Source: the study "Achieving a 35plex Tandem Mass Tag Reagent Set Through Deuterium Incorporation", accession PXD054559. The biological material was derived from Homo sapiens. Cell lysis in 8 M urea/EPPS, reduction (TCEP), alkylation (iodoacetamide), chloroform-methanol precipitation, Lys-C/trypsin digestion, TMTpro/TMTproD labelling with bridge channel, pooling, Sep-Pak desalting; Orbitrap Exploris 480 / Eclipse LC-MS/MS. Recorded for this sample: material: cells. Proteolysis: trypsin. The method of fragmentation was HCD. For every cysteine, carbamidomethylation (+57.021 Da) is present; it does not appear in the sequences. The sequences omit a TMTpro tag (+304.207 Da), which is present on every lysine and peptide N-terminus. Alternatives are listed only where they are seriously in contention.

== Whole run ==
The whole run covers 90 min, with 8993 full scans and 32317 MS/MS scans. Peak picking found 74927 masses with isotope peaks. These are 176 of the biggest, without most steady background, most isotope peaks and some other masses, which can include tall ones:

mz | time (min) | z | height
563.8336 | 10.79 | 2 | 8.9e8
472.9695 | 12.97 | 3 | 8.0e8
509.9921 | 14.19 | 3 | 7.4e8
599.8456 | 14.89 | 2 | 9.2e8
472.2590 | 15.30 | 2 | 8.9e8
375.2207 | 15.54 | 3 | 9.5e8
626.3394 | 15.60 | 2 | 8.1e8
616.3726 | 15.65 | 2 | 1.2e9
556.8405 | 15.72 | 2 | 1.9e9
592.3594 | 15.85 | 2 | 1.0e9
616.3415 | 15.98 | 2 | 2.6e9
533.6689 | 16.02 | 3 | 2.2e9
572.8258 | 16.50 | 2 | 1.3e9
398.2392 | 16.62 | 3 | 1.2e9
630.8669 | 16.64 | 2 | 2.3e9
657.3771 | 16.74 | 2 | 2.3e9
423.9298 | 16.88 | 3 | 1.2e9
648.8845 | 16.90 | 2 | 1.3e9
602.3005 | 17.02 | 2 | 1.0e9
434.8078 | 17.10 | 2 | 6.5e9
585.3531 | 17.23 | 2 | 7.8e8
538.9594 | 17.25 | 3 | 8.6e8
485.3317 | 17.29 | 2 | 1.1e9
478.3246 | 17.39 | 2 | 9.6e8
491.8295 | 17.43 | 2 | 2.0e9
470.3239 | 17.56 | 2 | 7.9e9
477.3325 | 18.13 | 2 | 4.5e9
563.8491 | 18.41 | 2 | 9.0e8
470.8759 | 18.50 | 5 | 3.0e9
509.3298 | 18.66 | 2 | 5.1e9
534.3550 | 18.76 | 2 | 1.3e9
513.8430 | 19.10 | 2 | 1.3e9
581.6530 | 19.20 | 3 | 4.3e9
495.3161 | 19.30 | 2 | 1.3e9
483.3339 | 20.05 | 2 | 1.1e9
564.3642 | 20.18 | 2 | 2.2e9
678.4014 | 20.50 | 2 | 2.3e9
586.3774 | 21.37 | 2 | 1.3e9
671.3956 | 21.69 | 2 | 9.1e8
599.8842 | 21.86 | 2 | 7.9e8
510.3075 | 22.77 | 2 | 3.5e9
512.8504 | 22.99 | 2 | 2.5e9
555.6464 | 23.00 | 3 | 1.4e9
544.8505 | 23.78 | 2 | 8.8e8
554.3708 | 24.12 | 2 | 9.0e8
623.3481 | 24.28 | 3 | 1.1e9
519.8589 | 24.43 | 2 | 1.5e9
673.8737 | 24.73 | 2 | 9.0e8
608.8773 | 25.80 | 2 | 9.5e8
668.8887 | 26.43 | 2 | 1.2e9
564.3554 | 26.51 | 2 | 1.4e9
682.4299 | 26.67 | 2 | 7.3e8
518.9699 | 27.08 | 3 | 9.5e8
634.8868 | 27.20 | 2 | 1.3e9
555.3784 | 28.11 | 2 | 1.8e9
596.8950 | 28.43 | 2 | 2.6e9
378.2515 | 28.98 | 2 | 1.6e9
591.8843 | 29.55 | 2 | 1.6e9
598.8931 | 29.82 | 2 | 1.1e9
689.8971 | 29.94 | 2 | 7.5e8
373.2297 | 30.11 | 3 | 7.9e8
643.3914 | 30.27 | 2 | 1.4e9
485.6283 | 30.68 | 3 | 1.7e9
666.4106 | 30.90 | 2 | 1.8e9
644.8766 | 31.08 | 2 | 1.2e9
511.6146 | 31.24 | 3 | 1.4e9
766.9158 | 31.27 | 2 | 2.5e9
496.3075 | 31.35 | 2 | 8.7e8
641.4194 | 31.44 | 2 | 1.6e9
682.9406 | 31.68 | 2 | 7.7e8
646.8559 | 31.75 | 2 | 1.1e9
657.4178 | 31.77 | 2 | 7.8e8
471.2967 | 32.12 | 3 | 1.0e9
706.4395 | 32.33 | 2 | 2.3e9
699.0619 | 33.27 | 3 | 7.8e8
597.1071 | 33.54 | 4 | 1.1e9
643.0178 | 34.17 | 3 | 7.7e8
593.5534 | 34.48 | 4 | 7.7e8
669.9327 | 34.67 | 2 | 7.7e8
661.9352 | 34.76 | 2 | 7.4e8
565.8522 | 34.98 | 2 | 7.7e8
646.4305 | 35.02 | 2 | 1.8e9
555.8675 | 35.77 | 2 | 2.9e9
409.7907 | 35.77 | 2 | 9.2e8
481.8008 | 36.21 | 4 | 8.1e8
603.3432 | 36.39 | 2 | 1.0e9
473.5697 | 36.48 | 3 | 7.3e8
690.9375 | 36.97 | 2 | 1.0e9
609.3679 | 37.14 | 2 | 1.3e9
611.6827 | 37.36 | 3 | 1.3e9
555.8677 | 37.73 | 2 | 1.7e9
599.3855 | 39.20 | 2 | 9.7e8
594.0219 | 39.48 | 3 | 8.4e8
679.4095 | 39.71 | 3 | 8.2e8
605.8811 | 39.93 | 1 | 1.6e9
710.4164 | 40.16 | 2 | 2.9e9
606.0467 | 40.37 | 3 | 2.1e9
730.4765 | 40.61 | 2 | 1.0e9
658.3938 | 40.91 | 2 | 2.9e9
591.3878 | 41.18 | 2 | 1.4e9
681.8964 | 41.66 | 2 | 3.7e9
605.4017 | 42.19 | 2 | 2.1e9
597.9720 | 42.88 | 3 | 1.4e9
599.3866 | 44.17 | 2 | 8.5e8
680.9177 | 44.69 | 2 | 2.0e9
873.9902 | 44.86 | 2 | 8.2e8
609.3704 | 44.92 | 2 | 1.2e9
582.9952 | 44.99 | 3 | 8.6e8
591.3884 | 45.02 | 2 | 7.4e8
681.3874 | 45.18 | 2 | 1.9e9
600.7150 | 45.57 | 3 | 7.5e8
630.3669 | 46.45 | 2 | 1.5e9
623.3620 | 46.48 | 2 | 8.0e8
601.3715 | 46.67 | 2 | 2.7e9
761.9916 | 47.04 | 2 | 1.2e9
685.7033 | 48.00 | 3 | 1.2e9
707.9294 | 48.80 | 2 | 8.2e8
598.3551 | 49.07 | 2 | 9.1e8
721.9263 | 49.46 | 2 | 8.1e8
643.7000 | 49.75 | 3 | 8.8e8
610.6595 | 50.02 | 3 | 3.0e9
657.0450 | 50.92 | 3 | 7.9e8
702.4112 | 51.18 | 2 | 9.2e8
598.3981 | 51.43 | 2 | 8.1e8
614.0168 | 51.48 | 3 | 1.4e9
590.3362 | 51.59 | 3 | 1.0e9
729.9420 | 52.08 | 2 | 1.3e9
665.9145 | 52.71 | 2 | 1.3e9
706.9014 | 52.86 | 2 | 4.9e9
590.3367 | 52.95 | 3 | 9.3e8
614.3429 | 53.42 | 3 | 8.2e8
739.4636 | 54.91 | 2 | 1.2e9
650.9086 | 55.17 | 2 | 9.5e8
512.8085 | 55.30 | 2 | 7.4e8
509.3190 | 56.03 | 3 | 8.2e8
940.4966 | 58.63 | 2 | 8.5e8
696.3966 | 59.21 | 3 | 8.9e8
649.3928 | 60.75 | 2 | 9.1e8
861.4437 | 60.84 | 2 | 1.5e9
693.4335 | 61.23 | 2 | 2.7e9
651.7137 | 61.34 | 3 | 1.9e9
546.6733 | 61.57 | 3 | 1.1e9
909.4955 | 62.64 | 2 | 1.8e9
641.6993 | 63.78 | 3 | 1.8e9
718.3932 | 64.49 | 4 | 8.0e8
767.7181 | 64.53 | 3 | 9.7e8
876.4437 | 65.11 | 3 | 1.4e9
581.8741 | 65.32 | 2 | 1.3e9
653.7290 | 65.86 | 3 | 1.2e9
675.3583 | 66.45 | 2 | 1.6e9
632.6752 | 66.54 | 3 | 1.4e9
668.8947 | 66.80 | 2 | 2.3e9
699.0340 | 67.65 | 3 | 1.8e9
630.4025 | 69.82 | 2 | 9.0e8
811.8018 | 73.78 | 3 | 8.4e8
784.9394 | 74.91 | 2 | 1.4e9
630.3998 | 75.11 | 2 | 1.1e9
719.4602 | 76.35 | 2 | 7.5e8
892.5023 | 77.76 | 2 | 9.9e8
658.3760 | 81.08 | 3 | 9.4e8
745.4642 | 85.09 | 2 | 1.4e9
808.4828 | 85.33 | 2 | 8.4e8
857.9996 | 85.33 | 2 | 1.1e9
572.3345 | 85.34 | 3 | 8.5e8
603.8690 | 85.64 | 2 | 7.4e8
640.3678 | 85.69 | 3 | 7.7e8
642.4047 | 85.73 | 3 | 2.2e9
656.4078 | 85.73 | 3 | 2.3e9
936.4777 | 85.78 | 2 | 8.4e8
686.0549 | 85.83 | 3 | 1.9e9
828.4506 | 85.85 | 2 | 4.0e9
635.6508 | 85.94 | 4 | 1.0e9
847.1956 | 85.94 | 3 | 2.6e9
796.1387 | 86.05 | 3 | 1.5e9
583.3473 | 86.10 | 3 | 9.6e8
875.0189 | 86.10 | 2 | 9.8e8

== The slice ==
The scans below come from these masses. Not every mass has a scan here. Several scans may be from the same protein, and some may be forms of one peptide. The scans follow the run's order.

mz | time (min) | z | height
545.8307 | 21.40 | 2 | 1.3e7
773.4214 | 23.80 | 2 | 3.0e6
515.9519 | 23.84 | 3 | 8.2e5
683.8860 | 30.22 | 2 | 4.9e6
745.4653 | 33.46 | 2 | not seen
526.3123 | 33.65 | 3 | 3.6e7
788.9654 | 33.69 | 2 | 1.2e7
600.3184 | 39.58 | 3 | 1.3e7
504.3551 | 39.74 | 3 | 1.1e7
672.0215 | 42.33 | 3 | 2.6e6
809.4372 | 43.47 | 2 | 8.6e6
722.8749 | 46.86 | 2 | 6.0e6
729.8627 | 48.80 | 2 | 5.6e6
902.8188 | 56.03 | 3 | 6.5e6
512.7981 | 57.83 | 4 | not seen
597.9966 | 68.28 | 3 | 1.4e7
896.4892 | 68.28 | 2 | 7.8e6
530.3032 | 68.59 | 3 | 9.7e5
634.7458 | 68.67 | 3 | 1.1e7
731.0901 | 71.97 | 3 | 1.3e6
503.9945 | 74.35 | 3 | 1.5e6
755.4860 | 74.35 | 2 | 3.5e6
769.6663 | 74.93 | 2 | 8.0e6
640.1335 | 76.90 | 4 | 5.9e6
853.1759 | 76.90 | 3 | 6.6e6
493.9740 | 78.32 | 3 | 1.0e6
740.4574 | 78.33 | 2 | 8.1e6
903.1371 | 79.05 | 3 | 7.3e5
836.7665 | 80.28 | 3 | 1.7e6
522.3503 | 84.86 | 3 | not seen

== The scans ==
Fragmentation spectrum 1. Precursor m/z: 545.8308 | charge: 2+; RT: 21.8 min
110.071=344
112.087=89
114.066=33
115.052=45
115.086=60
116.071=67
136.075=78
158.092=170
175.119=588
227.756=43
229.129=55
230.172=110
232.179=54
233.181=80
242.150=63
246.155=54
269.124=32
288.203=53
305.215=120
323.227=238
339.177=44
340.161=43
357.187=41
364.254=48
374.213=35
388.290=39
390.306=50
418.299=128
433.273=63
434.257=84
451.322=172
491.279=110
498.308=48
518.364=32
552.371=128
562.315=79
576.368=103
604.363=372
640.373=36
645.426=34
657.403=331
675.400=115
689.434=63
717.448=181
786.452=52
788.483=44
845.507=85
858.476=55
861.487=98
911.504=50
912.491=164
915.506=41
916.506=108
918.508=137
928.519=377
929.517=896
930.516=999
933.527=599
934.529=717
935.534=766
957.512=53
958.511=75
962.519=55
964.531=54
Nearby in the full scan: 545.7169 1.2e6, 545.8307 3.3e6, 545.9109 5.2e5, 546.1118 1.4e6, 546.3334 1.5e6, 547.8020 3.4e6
Shortlist:
  EGLIQAR [0.99]
Marked peaks:
- 112.087: imm R-NH3
- 158.092: y1-NH3
- 175.119: y1
- 229.129: y2-NH3
- 246.155: y2
- 305.215: whole tag
- 357.187: y3-NH3
- 374.213: y3
- 434.257: b1
- 491.279: b2
- 576.368: a3
- 604.363: b3
- 640.373: y6-NH3
- 657.403: y6
- 717.448: b4
- 845.507: b5

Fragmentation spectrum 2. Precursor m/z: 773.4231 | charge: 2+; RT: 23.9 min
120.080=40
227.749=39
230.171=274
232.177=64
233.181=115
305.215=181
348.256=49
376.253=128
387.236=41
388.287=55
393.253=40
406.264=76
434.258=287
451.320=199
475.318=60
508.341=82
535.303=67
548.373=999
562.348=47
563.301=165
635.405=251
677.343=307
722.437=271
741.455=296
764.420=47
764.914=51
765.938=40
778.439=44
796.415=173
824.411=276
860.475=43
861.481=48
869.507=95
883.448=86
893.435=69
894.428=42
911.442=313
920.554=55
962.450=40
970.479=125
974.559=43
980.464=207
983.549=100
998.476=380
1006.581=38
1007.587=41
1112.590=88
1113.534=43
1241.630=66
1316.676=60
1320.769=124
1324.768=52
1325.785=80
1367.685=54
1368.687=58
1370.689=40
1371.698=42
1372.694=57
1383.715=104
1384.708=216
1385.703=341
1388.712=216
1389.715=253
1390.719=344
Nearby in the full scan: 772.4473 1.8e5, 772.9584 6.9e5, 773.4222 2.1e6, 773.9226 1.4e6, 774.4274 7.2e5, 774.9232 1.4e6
Shortlist:
  EENFSSPK [0.99]
Marked peaks:
- 120.080: imm F
- 305.215: whole tag
- 406.264: a1
- 434.258: b1
- 451.320: y1
- 535.303: a2
- 548.373: y2
- 563.301: b2
- 635.405: y3
- 677.343: b3
- 722.437: y4
- 764.420: parent-H2O²⁺
- 764.914: parent-NH3²⁺
- 796.415: a4
- 824.411: b4
- 869.507: y5
- 883.448: a5
- 893.435: b5-H2O
- 911.442: b5
- 970.479: a6
- 980.464: b6-H2O
- 983.549: y6
- 998.476: b6
- 1112.590: y7

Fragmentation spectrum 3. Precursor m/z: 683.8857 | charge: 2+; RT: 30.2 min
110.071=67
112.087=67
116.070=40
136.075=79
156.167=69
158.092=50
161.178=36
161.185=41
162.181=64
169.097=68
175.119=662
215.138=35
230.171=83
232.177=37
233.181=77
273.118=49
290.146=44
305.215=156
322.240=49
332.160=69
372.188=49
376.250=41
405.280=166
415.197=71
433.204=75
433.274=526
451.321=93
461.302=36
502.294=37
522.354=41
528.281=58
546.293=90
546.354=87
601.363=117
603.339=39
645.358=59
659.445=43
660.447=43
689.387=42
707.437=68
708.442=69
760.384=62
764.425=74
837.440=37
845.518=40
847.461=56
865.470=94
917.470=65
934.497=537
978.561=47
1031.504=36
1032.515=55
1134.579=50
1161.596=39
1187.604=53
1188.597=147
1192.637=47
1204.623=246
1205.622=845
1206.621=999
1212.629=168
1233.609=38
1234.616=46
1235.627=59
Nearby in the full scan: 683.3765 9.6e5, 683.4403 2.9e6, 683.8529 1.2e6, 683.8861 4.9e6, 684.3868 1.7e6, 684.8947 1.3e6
Shortlist:
  QPAYTLVDR [0.99]
Marked peaks:
- 112.087: imm R-NH3
- 136.075: imm Y
- 158.092: y1-NH3
- 175.119: y1
- 273.118: y2-NH3
- 290.146: y2
- 305.215: whole tag
- 332.160: int(PAY)
- 372.188: y3-NH3
- 405.280: a1
- 433.204: int(PAYT)
- 433.274: b1
- 502.294: y4
- 546.293: int(PAYTL)
- 601.363: b3
- 603.339: y5
- 645.358: int(PAYTLV)
- 764.425: b4
- 837.440: y7
- 847.461: b5-H2O
- 865.470: b5
- 917.470: y8-NH3
- 934.497: y8
- 978.561: b6
- 1192.637: b8

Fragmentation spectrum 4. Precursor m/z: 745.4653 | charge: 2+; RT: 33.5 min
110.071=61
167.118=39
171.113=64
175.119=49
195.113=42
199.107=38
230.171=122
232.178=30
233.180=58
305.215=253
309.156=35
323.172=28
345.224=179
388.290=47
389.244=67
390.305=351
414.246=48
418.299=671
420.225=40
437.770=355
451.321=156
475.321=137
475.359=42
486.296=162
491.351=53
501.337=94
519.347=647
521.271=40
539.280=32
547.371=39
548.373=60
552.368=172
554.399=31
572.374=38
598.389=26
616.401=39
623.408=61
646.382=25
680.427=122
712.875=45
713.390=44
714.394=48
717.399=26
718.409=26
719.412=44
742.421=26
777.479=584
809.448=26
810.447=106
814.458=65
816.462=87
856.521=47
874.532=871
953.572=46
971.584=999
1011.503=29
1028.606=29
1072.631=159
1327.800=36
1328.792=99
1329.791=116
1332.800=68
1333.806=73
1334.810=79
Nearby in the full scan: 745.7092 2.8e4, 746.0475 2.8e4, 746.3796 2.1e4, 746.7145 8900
Shortlist:
  ITPPPGATK [0.99]
Marked peaks:
- 167.118: int(PP-CO)
- 171.113: int(TP-CO)
- 195.113: int(PP)
- 199.107: int(TP)
- 305.215: whole tag
- 323.172: int(PPGA)
- 389.244: y5²⁺
- 390.305: a1
- 418.299: b1
- 420.225: int(PPPGA)
- 437.770: y6²⁺
- 451.321: y1
- 486.296: y7²⁺
- 491.351: a2
- 501.337: b2-H2O
- 519.347: b2
- 521.271: int(PPPGAT)
- 552.368: y2
- 598.389: b3-H2O
- 616.401: b3
- 623.408: y3
- 680.427: y4
- 777.479: y5
- 856.521: y6-H2O
- 874.532: y6
- 953.572: y7-H2O
- 971.584: y7
- 1072.631: y8

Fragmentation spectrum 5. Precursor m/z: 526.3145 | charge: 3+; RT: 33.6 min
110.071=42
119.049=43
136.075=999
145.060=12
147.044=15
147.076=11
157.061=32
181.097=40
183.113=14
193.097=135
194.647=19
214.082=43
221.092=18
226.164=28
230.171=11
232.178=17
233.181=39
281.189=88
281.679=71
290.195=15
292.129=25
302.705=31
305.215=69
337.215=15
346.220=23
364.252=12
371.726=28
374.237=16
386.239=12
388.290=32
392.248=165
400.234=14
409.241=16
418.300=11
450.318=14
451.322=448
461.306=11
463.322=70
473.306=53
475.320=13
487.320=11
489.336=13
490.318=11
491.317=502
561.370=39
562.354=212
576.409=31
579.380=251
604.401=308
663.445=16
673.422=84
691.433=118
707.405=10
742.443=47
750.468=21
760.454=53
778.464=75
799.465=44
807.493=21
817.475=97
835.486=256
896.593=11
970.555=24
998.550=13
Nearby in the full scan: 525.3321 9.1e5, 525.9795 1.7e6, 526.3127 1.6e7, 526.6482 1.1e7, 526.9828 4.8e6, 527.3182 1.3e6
Shortlist:
  SVLSSGYQK [0.90]
Marked peaks:
- 136.075: imm Y
- 145.060: int(SG)
- 193.097: int(GY-CO)
- 221.092: int(GY)
- 226.164: y1²⁺
- 281.679: y2-NH3²⁺
- 290.195: y2²⁺
- 292.129: int(YQ)
- 305.215: whole tag
- 364.252: a1
- 371.726: y3²⁺
- 392.248: b1
- 400.234: y4²⁺
- 451.322: y1
- 463.322: a2
- 473.306: b2-H2O
- 491.317: b2
- 561.370: y2-H2O
- 562.354: y2-NH3
- 576.409: a3
- 579.380: y2
- 604.401: b3
- 673.422: b4-H2O
- 691.433: b4
- 742.443: y3
- 750.468: a5
- 760.454: b5-H2O
- 778.464: b5
- 799.465: y4
- 807.493: a6
- 817.475: b6-H2O
- 835.486: b6
- 970.555: a7
- 998.550: b7

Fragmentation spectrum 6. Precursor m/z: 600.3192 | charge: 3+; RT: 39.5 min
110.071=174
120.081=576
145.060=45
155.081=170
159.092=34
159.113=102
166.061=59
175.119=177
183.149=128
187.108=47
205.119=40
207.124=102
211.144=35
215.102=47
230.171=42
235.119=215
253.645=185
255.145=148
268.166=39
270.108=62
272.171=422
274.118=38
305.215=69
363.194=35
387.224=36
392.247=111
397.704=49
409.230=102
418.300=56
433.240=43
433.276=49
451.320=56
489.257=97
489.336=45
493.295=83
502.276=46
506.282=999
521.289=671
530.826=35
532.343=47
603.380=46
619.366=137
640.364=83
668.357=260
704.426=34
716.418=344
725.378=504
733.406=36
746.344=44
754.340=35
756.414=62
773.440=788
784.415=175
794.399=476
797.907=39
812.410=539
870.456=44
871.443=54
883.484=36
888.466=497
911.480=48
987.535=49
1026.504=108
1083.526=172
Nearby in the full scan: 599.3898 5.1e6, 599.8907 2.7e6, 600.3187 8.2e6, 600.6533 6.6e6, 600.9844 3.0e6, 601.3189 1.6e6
Shortlist:
  SEFGSVDGPLPHPR [0.99]
Marked peaks:
- 110.071: imm H
- 120.081: imm F
- 145.060: int(GS)
- 155.081: int(GP)
- 159.113: int(SV-CO)
- 175.119: y1
- 183.149: int(PL-CO)
- 187.108: int(SV)
- 205.119: y3²⁺
- 207.124: int(PH-CO)
- 211.144: int(PL)
- 215.102: int(VD)
- 235.119: int(PH)
- 253.645: y4²⁺
- 255.145: y2-NH3
- 268.166: int(GPL)
- 270.108: int(DGP)
- 272.171: y2
- 305.215: whole tag
- 387.224: y7²⁺
- 392.247: b1
- 409.230: y3
- 489.257: y4-NH3
- 493.295: a2
- 506.282: y4
- 521.289: b2
- 619.366: y5
- 640.364: a3
- 668.357: b3
- 716.418: y6
- 725.378: b4
- 756.414: y7-NH3
- 773.440: y7
- 784.415: a5
- 794.399: b5-H2O
- 812.410: b5
- 870.456: y8-H2O
- 871.443: y8-NH3
- 883.484: a6
- 888.466: y8
- 911.480: b6
- 987.535: y9
- 1026.504: b7
- 1083.526: b8

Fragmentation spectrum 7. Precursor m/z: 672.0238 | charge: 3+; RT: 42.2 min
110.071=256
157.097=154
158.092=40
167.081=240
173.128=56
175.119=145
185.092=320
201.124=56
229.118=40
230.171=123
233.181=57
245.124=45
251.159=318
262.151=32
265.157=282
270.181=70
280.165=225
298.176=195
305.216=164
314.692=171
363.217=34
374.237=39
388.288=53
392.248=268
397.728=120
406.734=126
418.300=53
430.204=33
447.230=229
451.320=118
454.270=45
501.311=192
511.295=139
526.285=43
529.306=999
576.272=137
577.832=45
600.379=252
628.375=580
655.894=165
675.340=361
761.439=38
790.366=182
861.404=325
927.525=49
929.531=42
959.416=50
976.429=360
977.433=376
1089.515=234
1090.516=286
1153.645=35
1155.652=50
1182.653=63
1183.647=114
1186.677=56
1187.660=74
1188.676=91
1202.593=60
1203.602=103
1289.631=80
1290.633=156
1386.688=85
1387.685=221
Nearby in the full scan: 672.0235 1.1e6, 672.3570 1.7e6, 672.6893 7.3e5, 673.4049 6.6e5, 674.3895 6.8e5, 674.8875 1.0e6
Shortlist:
  SHVPSLLDADVEGQSR [0.99]
Marked peaks:
- 110.071: imm H
- 157.097: int(PS-CO)
- 158.092: y1-NH3
- 167.081: int(PS-H2O)
- 173.128: int(SL-CO)
- 175.119: y1
- 185.092: int(PS)
- 201.124: int(SL)
- 229.118: int(LD)
- 245.124: y2-NH3
- 262.151: y2
- 265.157: b2²⁺
- 280.165: int(PSL-H2O)
- 298.176: int(PSL)
- 305.216: whole tag
- 314.692: b3²⁺
- 363.217: b4²⁺
- 392.248: b1
- 397.728: b5-H2O²⁺
- 406.734: b5²⁺
- 430.204: y4-NH3
- 447.230: y4
- 454.270: b6-H2O²⁺
- 501.311: a2
- 511.295: b2-H2O
- 526.285: int(PSLLD)
- 529.306: b2
- 576.272: y5
- 600.379: a3
- 628.375: b3
- 675.340: y6
- 790.366: y7
- 861.404: y8
- 959.416: y9-NH3
- 976.429: y9
- 977.433: y9 13C
- 1089.515: y10
- 1090.516: y10 13C
- 1153.645: b8
- 1202.593: y11
- 1289.631: y12
- 1386.688: y13

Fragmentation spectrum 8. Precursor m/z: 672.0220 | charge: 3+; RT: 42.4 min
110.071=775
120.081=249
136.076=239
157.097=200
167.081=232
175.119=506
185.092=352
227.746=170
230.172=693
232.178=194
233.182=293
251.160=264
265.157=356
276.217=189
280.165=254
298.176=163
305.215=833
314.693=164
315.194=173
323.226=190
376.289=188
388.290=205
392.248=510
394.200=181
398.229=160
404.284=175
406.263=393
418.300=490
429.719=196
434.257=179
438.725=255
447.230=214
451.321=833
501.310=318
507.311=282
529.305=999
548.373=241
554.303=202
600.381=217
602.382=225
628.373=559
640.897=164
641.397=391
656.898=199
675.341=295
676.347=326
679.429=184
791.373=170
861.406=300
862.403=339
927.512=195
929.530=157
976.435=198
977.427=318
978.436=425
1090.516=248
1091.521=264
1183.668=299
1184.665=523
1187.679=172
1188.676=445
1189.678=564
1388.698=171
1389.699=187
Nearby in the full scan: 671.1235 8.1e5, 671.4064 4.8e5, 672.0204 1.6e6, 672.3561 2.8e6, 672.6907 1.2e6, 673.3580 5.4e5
Same precursor as scan 7 and at about the same time. Shared peaks include scan 7's b2²⁺, b3, b3²⁺, y1, y4, y6, y8 and y9.
Shortlist:
  SHVPSLLDADVEGQSR [0.99]
Marked peaks:
- 110.071: imm H
- 175.119: y1
- 265.157: b2²⁺
- 280.165: int(PSL-H2O)
- 298.176: int(PSL)
- 305.215: whole tag
- 314.693: b3²⁺
- 392.248: b1
- 447.230: y4
- 501.310: a2
- 529.305: b2
- 600.381: a3
- 628.373: b3
- 675.341: y6
- 861.406: y8
- 976.435: y9

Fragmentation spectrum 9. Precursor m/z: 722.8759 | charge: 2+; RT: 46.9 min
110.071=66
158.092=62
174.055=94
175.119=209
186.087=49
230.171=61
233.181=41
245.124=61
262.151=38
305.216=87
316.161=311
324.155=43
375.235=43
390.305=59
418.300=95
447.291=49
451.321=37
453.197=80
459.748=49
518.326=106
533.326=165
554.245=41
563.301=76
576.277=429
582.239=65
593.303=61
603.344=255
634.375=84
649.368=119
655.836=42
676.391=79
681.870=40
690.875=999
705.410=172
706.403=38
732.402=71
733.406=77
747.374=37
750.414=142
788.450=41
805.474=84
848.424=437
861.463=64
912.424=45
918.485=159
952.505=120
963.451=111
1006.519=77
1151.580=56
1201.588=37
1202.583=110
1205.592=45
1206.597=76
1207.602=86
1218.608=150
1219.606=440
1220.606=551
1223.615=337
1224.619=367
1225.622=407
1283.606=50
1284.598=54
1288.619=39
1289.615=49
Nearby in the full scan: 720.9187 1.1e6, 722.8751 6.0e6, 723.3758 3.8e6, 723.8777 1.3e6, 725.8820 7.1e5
Shortlist:
  LDTAM(+15.99)W(+31.99)LSR [0.90]
Marked peaks:
- 158.092: y1-NH3
- 175.119: y1
- 245.124: y2-NH3
- 262.151: y2
- 305.216: whole tag
- 375.235: y3
- 390.305: a1
- 418.300: b1
- 533.326: b2
- 576.277: y4-NH3
- 593.303: y4
- 634.375: b3
- 690.875: parent-CH4SO²⁺
- 705.410: b4
- 747.374: y6-CH4SO
- 788.450: b5-CH4SO
- 848.424: y7-CH4SO
- 912.424: y7
- 963.451: y8-CH4SO
- 1006.519: b6-CH4SO

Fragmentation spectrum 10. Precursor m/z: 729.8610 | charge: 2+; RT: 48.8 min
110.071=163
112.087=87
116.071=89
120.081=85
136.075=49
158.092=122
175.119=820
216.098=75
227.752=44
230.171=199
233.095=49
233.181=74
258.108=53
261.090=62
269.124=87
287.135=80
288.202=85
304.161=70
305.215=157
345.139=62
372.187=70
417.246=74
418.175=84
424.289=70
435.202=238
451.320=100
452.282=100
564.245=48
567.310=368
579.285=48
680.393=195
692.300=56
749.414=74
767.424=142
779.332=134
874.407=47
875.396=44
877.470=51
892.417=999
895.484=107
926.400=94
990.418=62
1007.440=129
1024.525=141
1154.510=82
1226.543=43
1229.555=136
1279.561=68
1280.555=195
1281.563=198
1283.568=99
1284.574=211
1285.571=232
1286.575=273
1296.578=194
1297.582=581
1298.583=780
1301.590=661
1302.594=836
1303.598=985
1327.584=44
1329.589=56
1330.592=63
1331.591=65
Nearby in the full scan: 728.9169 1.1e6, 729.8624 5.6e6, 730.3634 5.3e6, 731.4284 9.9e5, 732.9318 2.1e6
Shortlist:
  FDLSQEMER [0.90]
Marked peaks:
- 112.087: imm R-NH3
- 120.081: imm F
- 158.092: y1-NH3
- 175.119: y1
- 287.135: y2-NH3
- 304.161: y2
- 305.215: whole tag
- 345.139: int(SQE)
- 418.175: y3-NH3
- 424.289: a1
- 435.202: y3
- 452.282: b1
- 564.245: y4
- 567.310: b2
- 680.393: b3
- 692.300: y5
- 749.414: b4-H2O
- 767.424: b4
- 779.332: y6
- 874.407: y7-H2O
- 875.396: y7-NH3
- 877.470: b5-H2O
- 892.417: y7
- 895.484: b5
- 990.418: y8-NH3
- 1007.440: y8
- 1024.525: b6

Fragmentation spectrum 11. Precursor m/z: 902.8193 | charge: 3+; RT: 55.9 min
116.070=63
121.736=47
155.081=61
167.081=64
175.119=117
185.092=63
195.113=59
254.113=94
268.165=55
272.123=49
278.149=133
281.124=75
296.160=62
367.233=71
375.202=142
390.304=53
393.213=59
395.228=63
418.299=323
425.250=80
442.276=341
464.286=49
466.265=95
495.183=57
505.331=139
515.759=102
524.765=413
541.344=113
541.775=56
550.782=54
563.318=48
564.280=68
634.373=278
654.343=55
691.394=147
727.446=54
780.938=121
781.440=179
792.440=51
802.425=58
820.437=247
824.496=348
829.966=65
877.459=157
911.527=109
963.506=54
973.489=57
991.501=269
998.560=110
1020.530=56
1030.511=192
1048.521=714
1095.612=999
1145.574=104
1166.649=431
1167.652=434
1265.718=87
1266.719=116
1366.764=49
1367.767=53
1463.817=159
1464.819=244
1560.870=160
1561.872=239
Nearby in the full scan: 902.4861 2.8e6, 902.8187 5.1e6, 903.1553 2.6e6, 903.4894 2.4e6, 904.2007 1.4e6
Shortlist:
  LSEGEGNGPPPTVAPSSPSVVPVAR as its M+1 isotope [0.99]
Marked peaks:
- 155.081: int(GP)
- 167.081: int(PS-H2O)
- 175.119: y1
- 185.092: int(PS)
- 195.113: int(PP)
- 254.113: int(PSS-H2O)
- 268.165: int(VAP)
- 272.123: int(PSS)
- 278.149: int(PPT-H2O)
- 296.160: int(PPT)
- 367.233: int(VPVA)
- 390.304: a1
- 393.213: int(PPPT)
- 395.228: int(PPTV)
- 418.299: b1
- 425.250: y4-NH3
- 442.276: y4
- 466.265: int(PPTVA)
- 505.331: b2
- 541.344: y5
- 563.318: int(PPPTVA)
- 634.373: b3
- 691.394: b4
- 727.446: y7
- 780.938: y16²⁺
- 781.440: y16²⁺ 13C
- 792.440: a5
- 802.425: b5-H2O
- 820.437: b5
- 824.496: y8
- 877.459: b6
- 911.527: y9
- 963.506: a7
- 973.489: b7-H2O
- 991.501: b7
- 998.560: y10
- 1020.530: a8
- 1030.511: b8-H2O
- 1048.521: b8
- 1095.612: y11
- 1145.574: b9
- 1166.649: y12
- 1167.652: y12 13C
- 1265.718: y13
- 1266.719: y13 13C
- 1366.764: y14
- 1367.767: y14 13C
- 1463.817: y15
- 1464.819: y15 13C
- 1560.870: y16
- 1561.872: y16 13C

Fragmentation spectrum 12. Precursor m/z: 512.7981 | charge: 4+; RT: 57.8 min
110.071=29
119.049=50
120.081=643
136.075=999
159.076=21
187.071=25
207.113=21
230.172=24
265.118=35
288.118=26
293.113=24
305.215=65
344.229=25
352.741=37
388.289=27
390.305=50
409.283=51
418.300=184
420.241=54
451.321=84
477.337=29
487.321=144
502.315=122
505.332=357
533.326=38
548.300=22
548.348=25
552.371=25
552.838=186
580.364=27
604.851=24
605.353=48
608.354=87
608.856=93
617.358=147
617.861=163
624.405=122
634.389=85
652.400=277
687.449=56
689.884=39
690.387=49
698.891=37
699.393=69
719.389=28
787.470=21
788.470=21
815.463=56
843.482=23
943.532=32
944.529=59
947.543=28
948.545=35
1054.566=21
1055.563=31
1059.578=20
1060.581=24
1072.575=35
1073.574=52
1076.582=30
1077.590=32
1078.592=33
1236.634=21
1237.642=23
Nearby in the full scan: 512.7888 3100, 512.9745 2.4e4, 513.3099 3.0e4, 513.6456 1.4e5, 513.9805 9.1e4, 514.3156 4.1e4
Shortlist:
  LSFYETGEIPRK [0.99]
Marked peaks:
- 120.081: imm F
- 136.075: imm Y
- 159.076: int(TG)
- 187.071: int(GE)
- 265.118: int(YE-CO)
- 288.118: int(ETG)
- 293.113: int(YE)
- 305.215: whole tag
- 344.229: y3-NH3²⁺
- 352.741: y3²⁺
- 390.305: a1
- 409.283: y4²⁺
- 418.300: b1
- 451.321: y1
- 477.337: a2
- 487.321: b2-H2O
- 502.315: y6²⁺
- 505.332: b2
- 552.838: y7²⁺
- 608.354: y8-H2O²⁺
- 608.856: y8-H2O²⁺ 13C
- 617.358: y8²⁺
- 617.861: y8²⁺ 13C
- 624.405: a3
- 634.389: b3-H2O
- 652.400: b3
- 687.449: y3-NH3
- 689.884: y9-H2O²⁺
- 690.387: y9-H2O²⁺ 13C
- 698.891: y9²⁺
- 787.470: a4
- 788.470: a4 13C
- 815.463: b4

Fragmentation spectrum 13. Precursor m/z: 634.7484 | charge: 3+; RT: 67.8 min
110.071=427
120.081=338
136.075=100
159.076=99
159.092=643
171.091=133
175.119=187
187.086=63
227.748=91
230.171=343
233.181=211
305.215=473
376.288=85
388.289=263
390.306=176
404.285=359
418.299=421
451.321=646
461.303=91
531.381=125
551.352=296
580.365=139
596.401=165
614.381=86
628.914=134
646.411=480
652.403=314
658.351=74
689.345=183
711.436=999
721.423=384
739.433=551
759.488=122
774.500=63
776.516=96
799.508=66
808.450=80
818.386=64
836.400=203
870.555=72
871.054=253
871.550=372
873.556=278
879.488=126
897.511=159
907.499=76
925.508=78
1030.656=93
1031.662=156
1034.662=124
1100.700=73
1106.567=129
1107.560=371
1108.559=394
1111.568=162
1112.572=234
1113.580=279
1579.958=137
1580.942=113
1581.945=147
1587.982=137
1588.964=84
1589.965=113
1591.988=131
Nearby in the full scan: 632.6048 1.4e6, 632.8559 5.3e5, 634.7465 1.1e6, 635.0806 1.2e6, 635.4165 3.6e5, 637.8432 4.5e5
Shortlist:
  LLDLKPYK [0.99]
Marked peaks:
- 136.075: imm Y
- 305.215: whole tag
- 390.306: a1
- 418.299: b1
- 451.321: y1
- 531.381: b2
- 596.401: b5²⁺
- 614.381: y2
- 628.914: y5²⁺
- 646.411: b3
- 711.436: y3
- 759.488: b4
- 774.500: int(LDLK)

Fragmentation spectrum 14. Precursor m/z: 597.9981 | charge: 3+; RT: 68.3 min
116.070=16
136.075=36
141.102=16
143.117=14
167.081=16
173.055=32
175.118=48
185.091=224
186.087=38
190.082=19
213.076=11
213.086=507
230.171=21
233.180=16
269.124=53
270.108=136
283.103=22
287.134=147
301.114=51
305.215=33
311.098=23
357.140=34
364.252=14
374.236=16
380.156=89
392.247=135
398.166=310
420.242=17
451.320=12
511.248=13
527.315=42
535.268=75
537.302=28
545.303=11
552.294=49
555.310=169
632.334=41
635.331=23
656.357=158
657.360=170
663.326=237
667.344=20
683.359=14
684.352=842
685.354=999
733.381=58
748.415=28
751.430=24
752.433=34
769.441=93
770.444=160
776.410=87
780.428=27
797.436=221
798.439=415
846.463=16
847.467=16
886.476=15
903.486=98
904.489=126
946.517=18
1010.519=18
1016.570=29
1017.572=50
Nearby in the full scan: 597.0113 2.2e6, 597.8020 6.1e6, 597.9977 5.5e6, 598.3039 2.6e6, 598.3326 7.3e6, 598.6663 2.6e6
Shortlist:
  DDQILGLTSQLER [0.99]
Marked peaks:
- 175.118: y1
- 287.134: y2-NH3
- 305.215: whole tag
- 392.247: a1
- 420.242: b1
- 535.268: b2
- 545.303: y4
- 632.334: y5
- 635.331: a3
- 663.326: b3
- 733.381: y6
- 748.415: a4
- 776.410: b4
- 846.463: y7
- 847.467: y7 13C
- 903.486: y8
- 946.517: b6
- 1016.570: y9

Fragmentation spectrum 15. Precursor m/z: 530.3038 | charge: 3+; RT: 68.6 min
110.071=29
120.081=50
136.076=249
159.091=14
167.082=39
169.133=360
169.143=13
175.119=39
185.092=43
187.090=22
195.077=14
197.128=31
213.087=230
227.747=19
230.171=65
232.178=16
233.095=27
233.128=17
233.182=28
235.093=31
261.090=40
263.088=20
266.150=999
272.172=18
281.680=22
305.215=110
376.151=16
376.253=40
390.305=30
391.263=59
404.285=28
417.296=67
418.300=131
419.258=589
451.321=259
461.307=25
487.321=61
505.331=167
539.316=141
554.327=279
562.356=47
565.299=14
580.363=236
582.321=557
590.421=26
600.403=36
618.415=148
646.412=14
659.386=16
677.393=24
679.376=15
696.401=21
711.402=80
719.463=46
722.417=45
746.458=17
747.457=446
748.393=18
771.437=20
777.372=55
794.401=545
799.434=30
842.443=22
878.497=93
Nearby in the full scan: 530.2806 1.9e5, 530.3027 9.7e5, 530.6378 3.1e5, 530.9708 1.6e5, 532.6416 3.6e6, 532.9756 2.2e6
Shortlist:
  ISLEMMEK [0.99]
Marked peaks:
- 281.680: y2-H2O²⁺
- 305.215: whole tag
- 390.305: a1
- 418.300: b1
- 451.321: y1
- 487.321: b2-H2O
- 505.331: b2
- 562.356: y2-H2O
- 580.363: y2
- 590.421: a3
- 600.403: b3-H2O
- 618.415: b3
- 711.402: y3
- 719.463: a4
- 747.457: b4
- 842.443: y4
- 878.497: b5

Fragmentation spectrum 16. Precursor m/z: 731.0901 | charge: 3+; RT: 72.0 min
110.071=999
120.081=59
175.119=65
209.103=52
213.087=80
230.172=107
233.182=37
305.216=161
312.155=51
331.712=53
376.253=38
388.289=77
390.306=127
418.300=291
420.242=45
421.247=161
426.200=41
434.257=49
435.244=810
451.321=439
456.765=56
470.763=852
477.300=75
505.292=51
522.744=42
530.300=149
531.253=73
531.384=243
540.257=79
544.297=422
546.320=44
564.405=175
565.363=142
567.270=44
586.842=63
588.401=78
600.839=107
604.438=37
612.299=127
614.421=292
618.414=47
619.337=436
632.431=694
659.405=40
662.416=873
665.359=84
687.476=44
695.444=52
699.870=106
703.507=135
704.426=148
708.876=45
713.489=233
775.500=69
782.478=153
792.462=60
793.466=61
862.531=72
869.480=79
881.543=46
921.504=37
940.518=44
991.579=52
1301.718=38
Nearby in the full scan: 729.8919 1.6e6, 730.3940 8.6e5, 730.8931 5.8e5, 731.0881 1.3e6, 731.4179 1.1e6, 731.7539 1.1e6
Shortlist:
  EANIHAFIESLPNK [0.90]
Marked peaks:
- 110.071: imm H
- 120.081: imm F
- 209.103: int(HA)
- 305.216: whole tag
- 331.712: y3²⁺
- 434.257: b1
- 435.244: b5²⁺
- 451.321: y1
- 470.763: b6²⁺
- 477.300: a2
- 505.292: b2
- 544.297: b7²⁺
- 565.363: y2
- 600.839: b8²⁺
- 619.337: b3
- 662.416: y3
- 665.359: b9²⁺
- 699.870: b10-H2O²⁺
- 708.876: b10²⁺
- 775.500: y4
- 862.531: y5
- 869.480: b5
- 940.518: b6
- 991.579: y6

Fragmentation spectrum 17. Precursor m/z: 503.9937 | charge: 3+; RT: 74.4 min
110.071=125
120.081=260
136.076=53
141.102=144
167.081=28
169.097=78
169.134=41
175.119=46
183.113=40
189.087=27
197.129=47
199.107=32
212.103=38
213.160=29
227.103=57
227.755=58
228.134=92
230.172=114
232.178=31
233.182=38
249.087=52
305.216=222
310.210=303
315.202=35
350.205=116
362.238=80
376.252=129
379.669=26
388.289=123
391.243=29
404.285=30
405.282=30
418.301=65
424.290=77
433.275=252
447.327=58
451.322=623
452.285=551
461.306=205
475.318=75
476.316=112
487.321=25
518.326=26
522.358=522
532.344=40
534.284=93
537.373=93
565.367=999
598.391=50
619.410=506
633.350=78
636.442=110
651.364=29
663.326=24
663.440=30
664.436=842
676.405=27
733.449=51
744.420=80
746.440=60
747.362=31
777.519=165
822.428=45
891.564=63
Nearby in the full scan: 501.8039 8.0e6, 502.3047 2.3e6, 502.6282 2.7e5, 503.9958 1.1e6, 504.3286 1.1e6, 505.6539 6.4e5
Shortlist:
  FLVLNPAK [0.99]
Marked peaks:
- 120.081: imm F
- 141.102: int(PA-CO)
- 169.097: int(PA)
- 212.103: int(NP)
- 213.160: int(LV)
- 228.134: int(LN)
- 305.216: whole tag
- 310.210: y3²⁺
- 424.290: a1
- 451.322: y1
- 452.285: b1
- 522.358: y2
- 537.373: a2
- 565.367: b2
- 619.410: y3
- 636.442: a3
- 664.436: b3
- 733.449: y4
- 777.519: b4
- 891.564: b5

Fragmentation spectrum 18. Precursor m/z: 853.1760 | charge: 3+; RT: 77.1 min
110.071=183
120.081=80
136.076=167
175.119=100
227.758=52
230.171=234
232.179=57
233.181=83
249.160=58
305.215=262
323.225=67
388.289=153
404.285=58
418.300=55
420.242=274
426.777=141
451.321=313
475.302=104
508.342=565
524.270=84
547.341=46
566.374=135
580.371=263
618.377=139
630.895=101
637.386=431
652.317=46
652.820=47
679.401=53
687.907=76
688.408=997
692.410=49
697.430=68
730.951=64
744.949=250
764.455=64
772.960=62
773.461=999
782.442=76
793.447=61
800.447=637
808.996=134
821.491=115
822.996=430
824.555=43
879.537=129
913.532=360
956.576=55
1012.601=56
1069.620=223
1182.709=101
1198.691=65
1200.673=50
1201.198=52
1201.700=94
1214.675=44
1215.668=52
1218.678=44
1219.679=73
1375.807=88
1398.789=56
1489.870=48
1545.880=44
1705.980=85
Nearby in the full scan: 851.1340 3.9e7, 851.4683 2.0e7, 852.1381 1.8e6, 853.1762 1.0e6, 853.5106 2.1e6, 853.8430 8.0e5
Shortlist:
  DKPPLTDIGVLYEGK [0.99]
Marked peaks:
- 136.076: imm Y
- 305.215: whole tag
- 420.242: b1
- 426.777: b2²⁺
- 451.321: y1
- 475.302: b3²⁺
- 508.342: y2
- 524.270: int(PPLTD)
- 580.371: b5²⁺
- 630.895: b6²⁺
- 637.386: y3
- 679.401: b7-H2O²⁺
- 688.408: b7²⁺
- 744.949: b8²⁺
- 764.455: b9-H2O²⁺
- 773.461: b9²⁺
- 782.442: y4-H2O
- 800.447: y4
- 822.996: b10²⁺
- 824.555: a2
- 879.537: b11²⁺
- 913.532: y5
- 1012.601: y6
- 1069.620: y7
- 1182.709: y8
- 1375.807: b7
- 1398.789: y10
- 1705.980: y13

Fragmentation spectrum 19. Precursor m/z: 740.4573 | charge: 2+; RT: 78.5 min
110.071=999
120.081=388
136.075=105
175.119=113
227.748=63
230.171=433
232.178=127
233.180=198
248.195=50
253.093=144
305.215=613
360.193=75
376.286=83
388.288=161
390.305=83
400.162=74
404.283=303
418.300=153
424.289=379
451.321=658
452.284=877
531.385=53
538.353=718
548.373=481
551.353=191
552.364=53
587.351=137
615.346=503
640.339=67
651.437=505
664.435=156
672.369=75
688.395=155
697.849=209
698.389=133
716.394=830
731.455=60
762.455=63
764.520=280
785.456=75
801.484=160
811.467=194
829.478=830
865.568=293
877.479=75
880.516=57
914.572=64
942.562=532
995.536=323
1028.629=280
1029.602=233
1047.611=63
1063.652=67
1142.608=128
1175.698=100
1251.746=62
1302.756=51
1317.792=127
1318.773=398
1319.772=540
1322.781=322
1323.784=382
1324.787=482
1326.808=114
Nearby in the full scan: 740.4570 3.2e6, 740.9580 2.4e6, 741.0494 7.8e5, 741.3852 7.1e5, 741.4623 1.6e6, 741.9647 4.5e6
Shortlist:
  FYTLLSK [0.99]
Marked peaks:
- 120.081: imm F
- 136.075: imm Y
- 305.215: whole tag
- 424.289: a1
- 451.321: y1
- 452.284: b1
- 538.353: y2
- 587.351: a2
- 615.346: b2
- 651.437: y3
- 688.395: a3
- 698.389: b3-H2O
- 716.394: b3
- 731.455: parent-H2O²⁺
- 764.520: y4
- 801.484: a4
- 811.467: b4-H2O
- 829.478: b4
- 865.568: y5
- 914.572: a5
- 942.562: b5
- 1028.629: y6
- 1029.602: b6
Probably co-isolated: VFITDDFHDM(+15.99)MPK [z=3] - y2 548.373, b2 551.353, b3 664.435, b5 880.516, b6 995.536, b7 1142.608

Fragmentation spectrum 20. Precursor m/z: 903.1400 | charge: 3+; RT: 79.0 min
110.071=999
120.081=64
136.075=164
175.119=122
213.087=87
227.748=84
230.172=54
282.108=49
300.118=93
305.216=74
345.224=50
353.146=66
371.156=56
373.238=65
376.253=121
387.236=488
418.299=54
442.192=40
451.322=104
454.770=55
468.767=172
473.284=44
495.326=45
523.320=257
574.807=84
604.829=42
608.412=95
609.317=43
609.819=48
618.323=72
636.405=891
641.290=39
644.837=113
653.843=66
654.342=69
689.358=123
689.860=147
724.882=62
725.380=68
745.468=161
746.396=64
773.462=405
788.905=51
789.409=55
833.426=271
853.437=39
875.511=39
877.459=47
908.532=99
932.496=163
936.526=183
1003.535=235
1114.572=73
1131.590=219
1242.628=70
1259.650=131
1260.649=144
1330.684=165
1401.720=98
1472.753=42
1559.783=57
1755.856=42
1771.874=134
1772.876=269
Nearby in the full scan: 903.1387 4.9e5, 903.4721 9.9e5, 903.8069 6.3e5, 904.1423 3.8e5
Shortlist:
  AFLHYPDSAAAQQAVSCLQGLR [0.99]
Marked peaks:
- 110.071: imm H
- 120.081: imm F
- 136.075: imm Y
- 175.119: y1
- 213.087: int(PD)
- 282.108: int(PDS-H2O)
- 300.118: int(PDS)
- 305.216: whole tag
- 345.224: y3
- 371.156: int(PDSA)
- 376.253: b1
- 387.236: b4²⁺
- 442.192: int(PDSAA)
- 468.767: b5²⁺
- 473.284: y4
- 495.326: a2
- 523.320: b2
- 574.807: b7²⁺
- 608.412: a3
- 609.317: b8-H2O²⁺
- 609.819: b8-H2O²⁺ 13C
- 618.323: b8²⁺
- 636.405: b3
- 644.837: b9-H2O²⁺
- 653.843: b9²⁺
- 654.342: b9²⁺ 13C
- 689.358: b10²⁺
- 689.860: b10²⁺ 13C
- 724.882: b11²⁺
- 725.380: b11²⁺ 13C
- 745.468: a4
- 746.396: y6
- 773.462: b4
- 788.905: b12²⁺
- 789.409: b12²⁺ 13C
- 833.426: y7
- 908.532: a5
- 932.496: y8
- 936.526: b5
- 1003.535: y9
- 1114.572: y10-NH3
- 1131.590: y10
- 1242.628: y11-NH3
- 1259.650: y11
- 1260.649: y11 13C
- 1330.684: y12
- 1401.720: y13
- 1472.753: y14
- 1559.783: y15
- 1771.874: y17
- 1772.876: y17 13C

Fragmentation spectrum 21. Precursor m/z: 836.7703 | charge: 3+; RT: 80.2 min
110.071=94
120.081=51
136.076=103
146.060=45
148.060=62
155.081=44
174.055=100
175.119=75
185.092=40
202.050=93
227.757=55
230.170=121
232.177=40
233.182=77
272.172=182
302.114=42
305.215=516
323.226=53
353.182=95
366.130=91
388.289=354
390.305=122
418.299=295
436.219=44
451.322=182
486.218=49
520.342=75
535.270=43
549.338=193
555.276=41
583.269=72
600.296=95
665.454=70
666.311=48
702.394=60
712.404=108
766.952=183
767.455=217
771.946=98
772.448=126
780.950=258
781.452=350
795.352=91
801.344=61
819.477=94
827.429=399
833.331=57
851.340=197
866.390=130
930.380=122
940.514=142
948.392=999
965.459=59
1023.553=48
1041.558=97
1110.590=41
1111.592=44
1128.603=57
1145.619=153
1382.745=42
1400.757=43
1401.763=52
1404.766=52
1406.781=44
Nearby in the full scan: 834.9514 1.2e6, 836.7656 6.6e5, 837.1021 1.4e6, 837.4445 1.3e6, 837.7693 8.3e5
Shortlist: no peptide assigned

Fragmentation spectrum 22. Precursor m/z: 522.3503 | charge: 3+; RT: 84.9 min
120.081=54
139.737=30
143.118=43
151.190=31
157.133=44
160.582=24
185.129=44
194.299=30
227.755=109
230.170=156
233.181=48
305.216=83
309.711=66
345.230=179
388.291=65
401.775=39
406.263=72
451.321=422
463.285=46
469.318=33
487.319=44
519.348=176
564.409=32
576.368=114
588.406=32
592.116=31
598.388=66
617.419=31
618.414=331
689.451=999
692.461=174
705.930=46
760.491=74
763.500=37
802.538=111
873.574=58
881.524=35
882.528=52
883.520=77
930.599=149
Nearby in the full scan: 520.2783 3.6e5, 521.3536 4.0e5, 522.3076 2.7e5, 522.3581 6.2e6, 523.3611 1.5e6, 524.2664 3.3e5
Shortlist:
  TLVALAGLAK [0.99]
Marked peaks:
- 157.133: int(AL-CO)
- 185.129: int(AL)
- 305.216: whole tag
- 309.711: y3-NH3²⁺
- 406.263: b1
- 451.321: y1
- 519.348: b2
- 618.414: b3
- 689.451: b4
- 692.461: y4
- 763.500: y5
- 802.538: b5
- 873.574: b6
- 930.599: b7

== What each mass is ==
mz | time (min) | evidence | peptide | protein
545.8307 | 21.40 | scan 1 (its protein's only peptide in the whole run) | EGLIQAR | GALNT7 (rests on one peptide)
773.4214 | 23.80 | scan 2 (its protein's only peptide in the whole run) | EENFSSPK | SMC6 (rests on one peptide)
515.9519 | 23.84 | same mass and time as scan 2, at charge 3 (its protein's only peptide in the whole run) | EENFSSPK | SMC6 (rests on one peptide)
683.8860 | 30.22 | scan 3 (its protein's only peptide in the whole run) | QPAYTLVDR | JAG1 (rests on one peptide)
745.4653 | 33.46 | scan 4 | ITPPPGATK | MTHFSD
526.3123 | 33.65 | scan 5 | SVLSSGYQK | TOR1AIP1
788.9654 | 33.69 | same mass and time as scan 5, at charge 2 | SVLSSGYQK | TOR1AIP1
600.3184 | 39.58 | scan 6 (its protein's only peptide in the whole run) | SEFGSVDGPLPHPR | MIA3 (rests on one peptide)
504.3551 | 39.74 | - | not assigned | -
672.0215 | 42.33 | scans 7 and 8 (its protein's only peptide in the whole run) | SHVPSLLDADVEGQSR | MAP3K21 (rests on one peptide)
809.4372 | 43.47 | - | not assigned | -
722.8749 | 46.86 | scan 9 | LDTAM(+15.99)W(+31.99)LSR | TMEM33
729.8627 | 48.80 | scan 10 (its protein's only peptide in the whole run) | FDLSQEMER | ANKRD13A (rests on one peptide)
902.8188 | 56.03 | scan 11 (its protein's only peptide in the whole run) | LSEGEGNGPPPTVAPSSPSVVPVAR as its M+1 isotope | TBC1D2B (rests on one peptide)
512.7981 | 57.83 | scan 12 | LSFYETGEIPRK | NOP56
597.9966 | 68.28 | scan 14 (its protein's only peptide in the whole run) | DDQILGLTSQLER | TBC1D2B (rests on one peptide)
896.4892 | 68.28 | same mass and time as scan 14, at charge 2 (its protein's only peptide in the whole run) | DDQILGLTSQLER | TBC1D2B (rests on one peptide)
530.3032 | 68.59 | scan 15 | ISLEMMEK | MTHFSD
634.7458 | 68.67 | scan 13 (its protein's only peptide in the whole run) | LLDLKPYK | RNGTT (rests on one peptide)
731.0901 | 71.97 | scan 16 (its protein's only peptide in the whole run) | EANIHAFIESLPNK | ABCB1 (rests on one peptide)
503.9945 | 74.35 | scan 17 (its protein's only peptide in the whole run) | FLVLNPAK | MARK4 (rests on one peptide)
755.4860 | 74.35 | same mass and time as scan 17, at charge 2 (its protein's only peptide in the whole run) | FLVLNPAK | MARK4 (rests on one peptide)
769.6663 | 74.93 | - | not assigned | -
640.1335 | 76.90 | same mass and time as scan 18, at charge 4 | DKPPLTDIGVLYEGK | DENND4C
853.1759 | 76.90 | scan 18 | DKPPLTDIGVLYEGK | DENND4C
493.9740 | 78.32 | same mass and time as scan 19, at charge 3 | FYTLLSK | DENND4C
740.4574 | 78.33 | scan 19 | FYTLLSK | DENND4C
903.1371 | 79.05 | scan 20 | AFLHYPDSAAAQQAVSCLQGLR | MTHFSD
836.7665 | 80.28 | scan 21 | not assigned | -
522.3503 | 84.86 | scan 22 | TLVALAGLAK | CNN3

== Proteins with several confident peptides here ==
- Scans 4, 15 and 20: 3 peptides of Methenyltetrahydrofolate synthase domain-containing protein (MTHFSD, Q2M296). These scans cover residues 99-107, 228-235 and 345-366 of its 383 residues.
- Scans 11 and 14: 2 peptides of TBC1 domain family member 2B (TBC1D2B, Q9UPU7). These scans cover residues 402-414 and 457-481 of its 963 residues.
- Scans 18 and 19: 2 peptides of DENN domain-containing protein 4C (DENND4C, Q5VZ89). These scans cover residues 94-108 and 615-621 of its 1909 residues.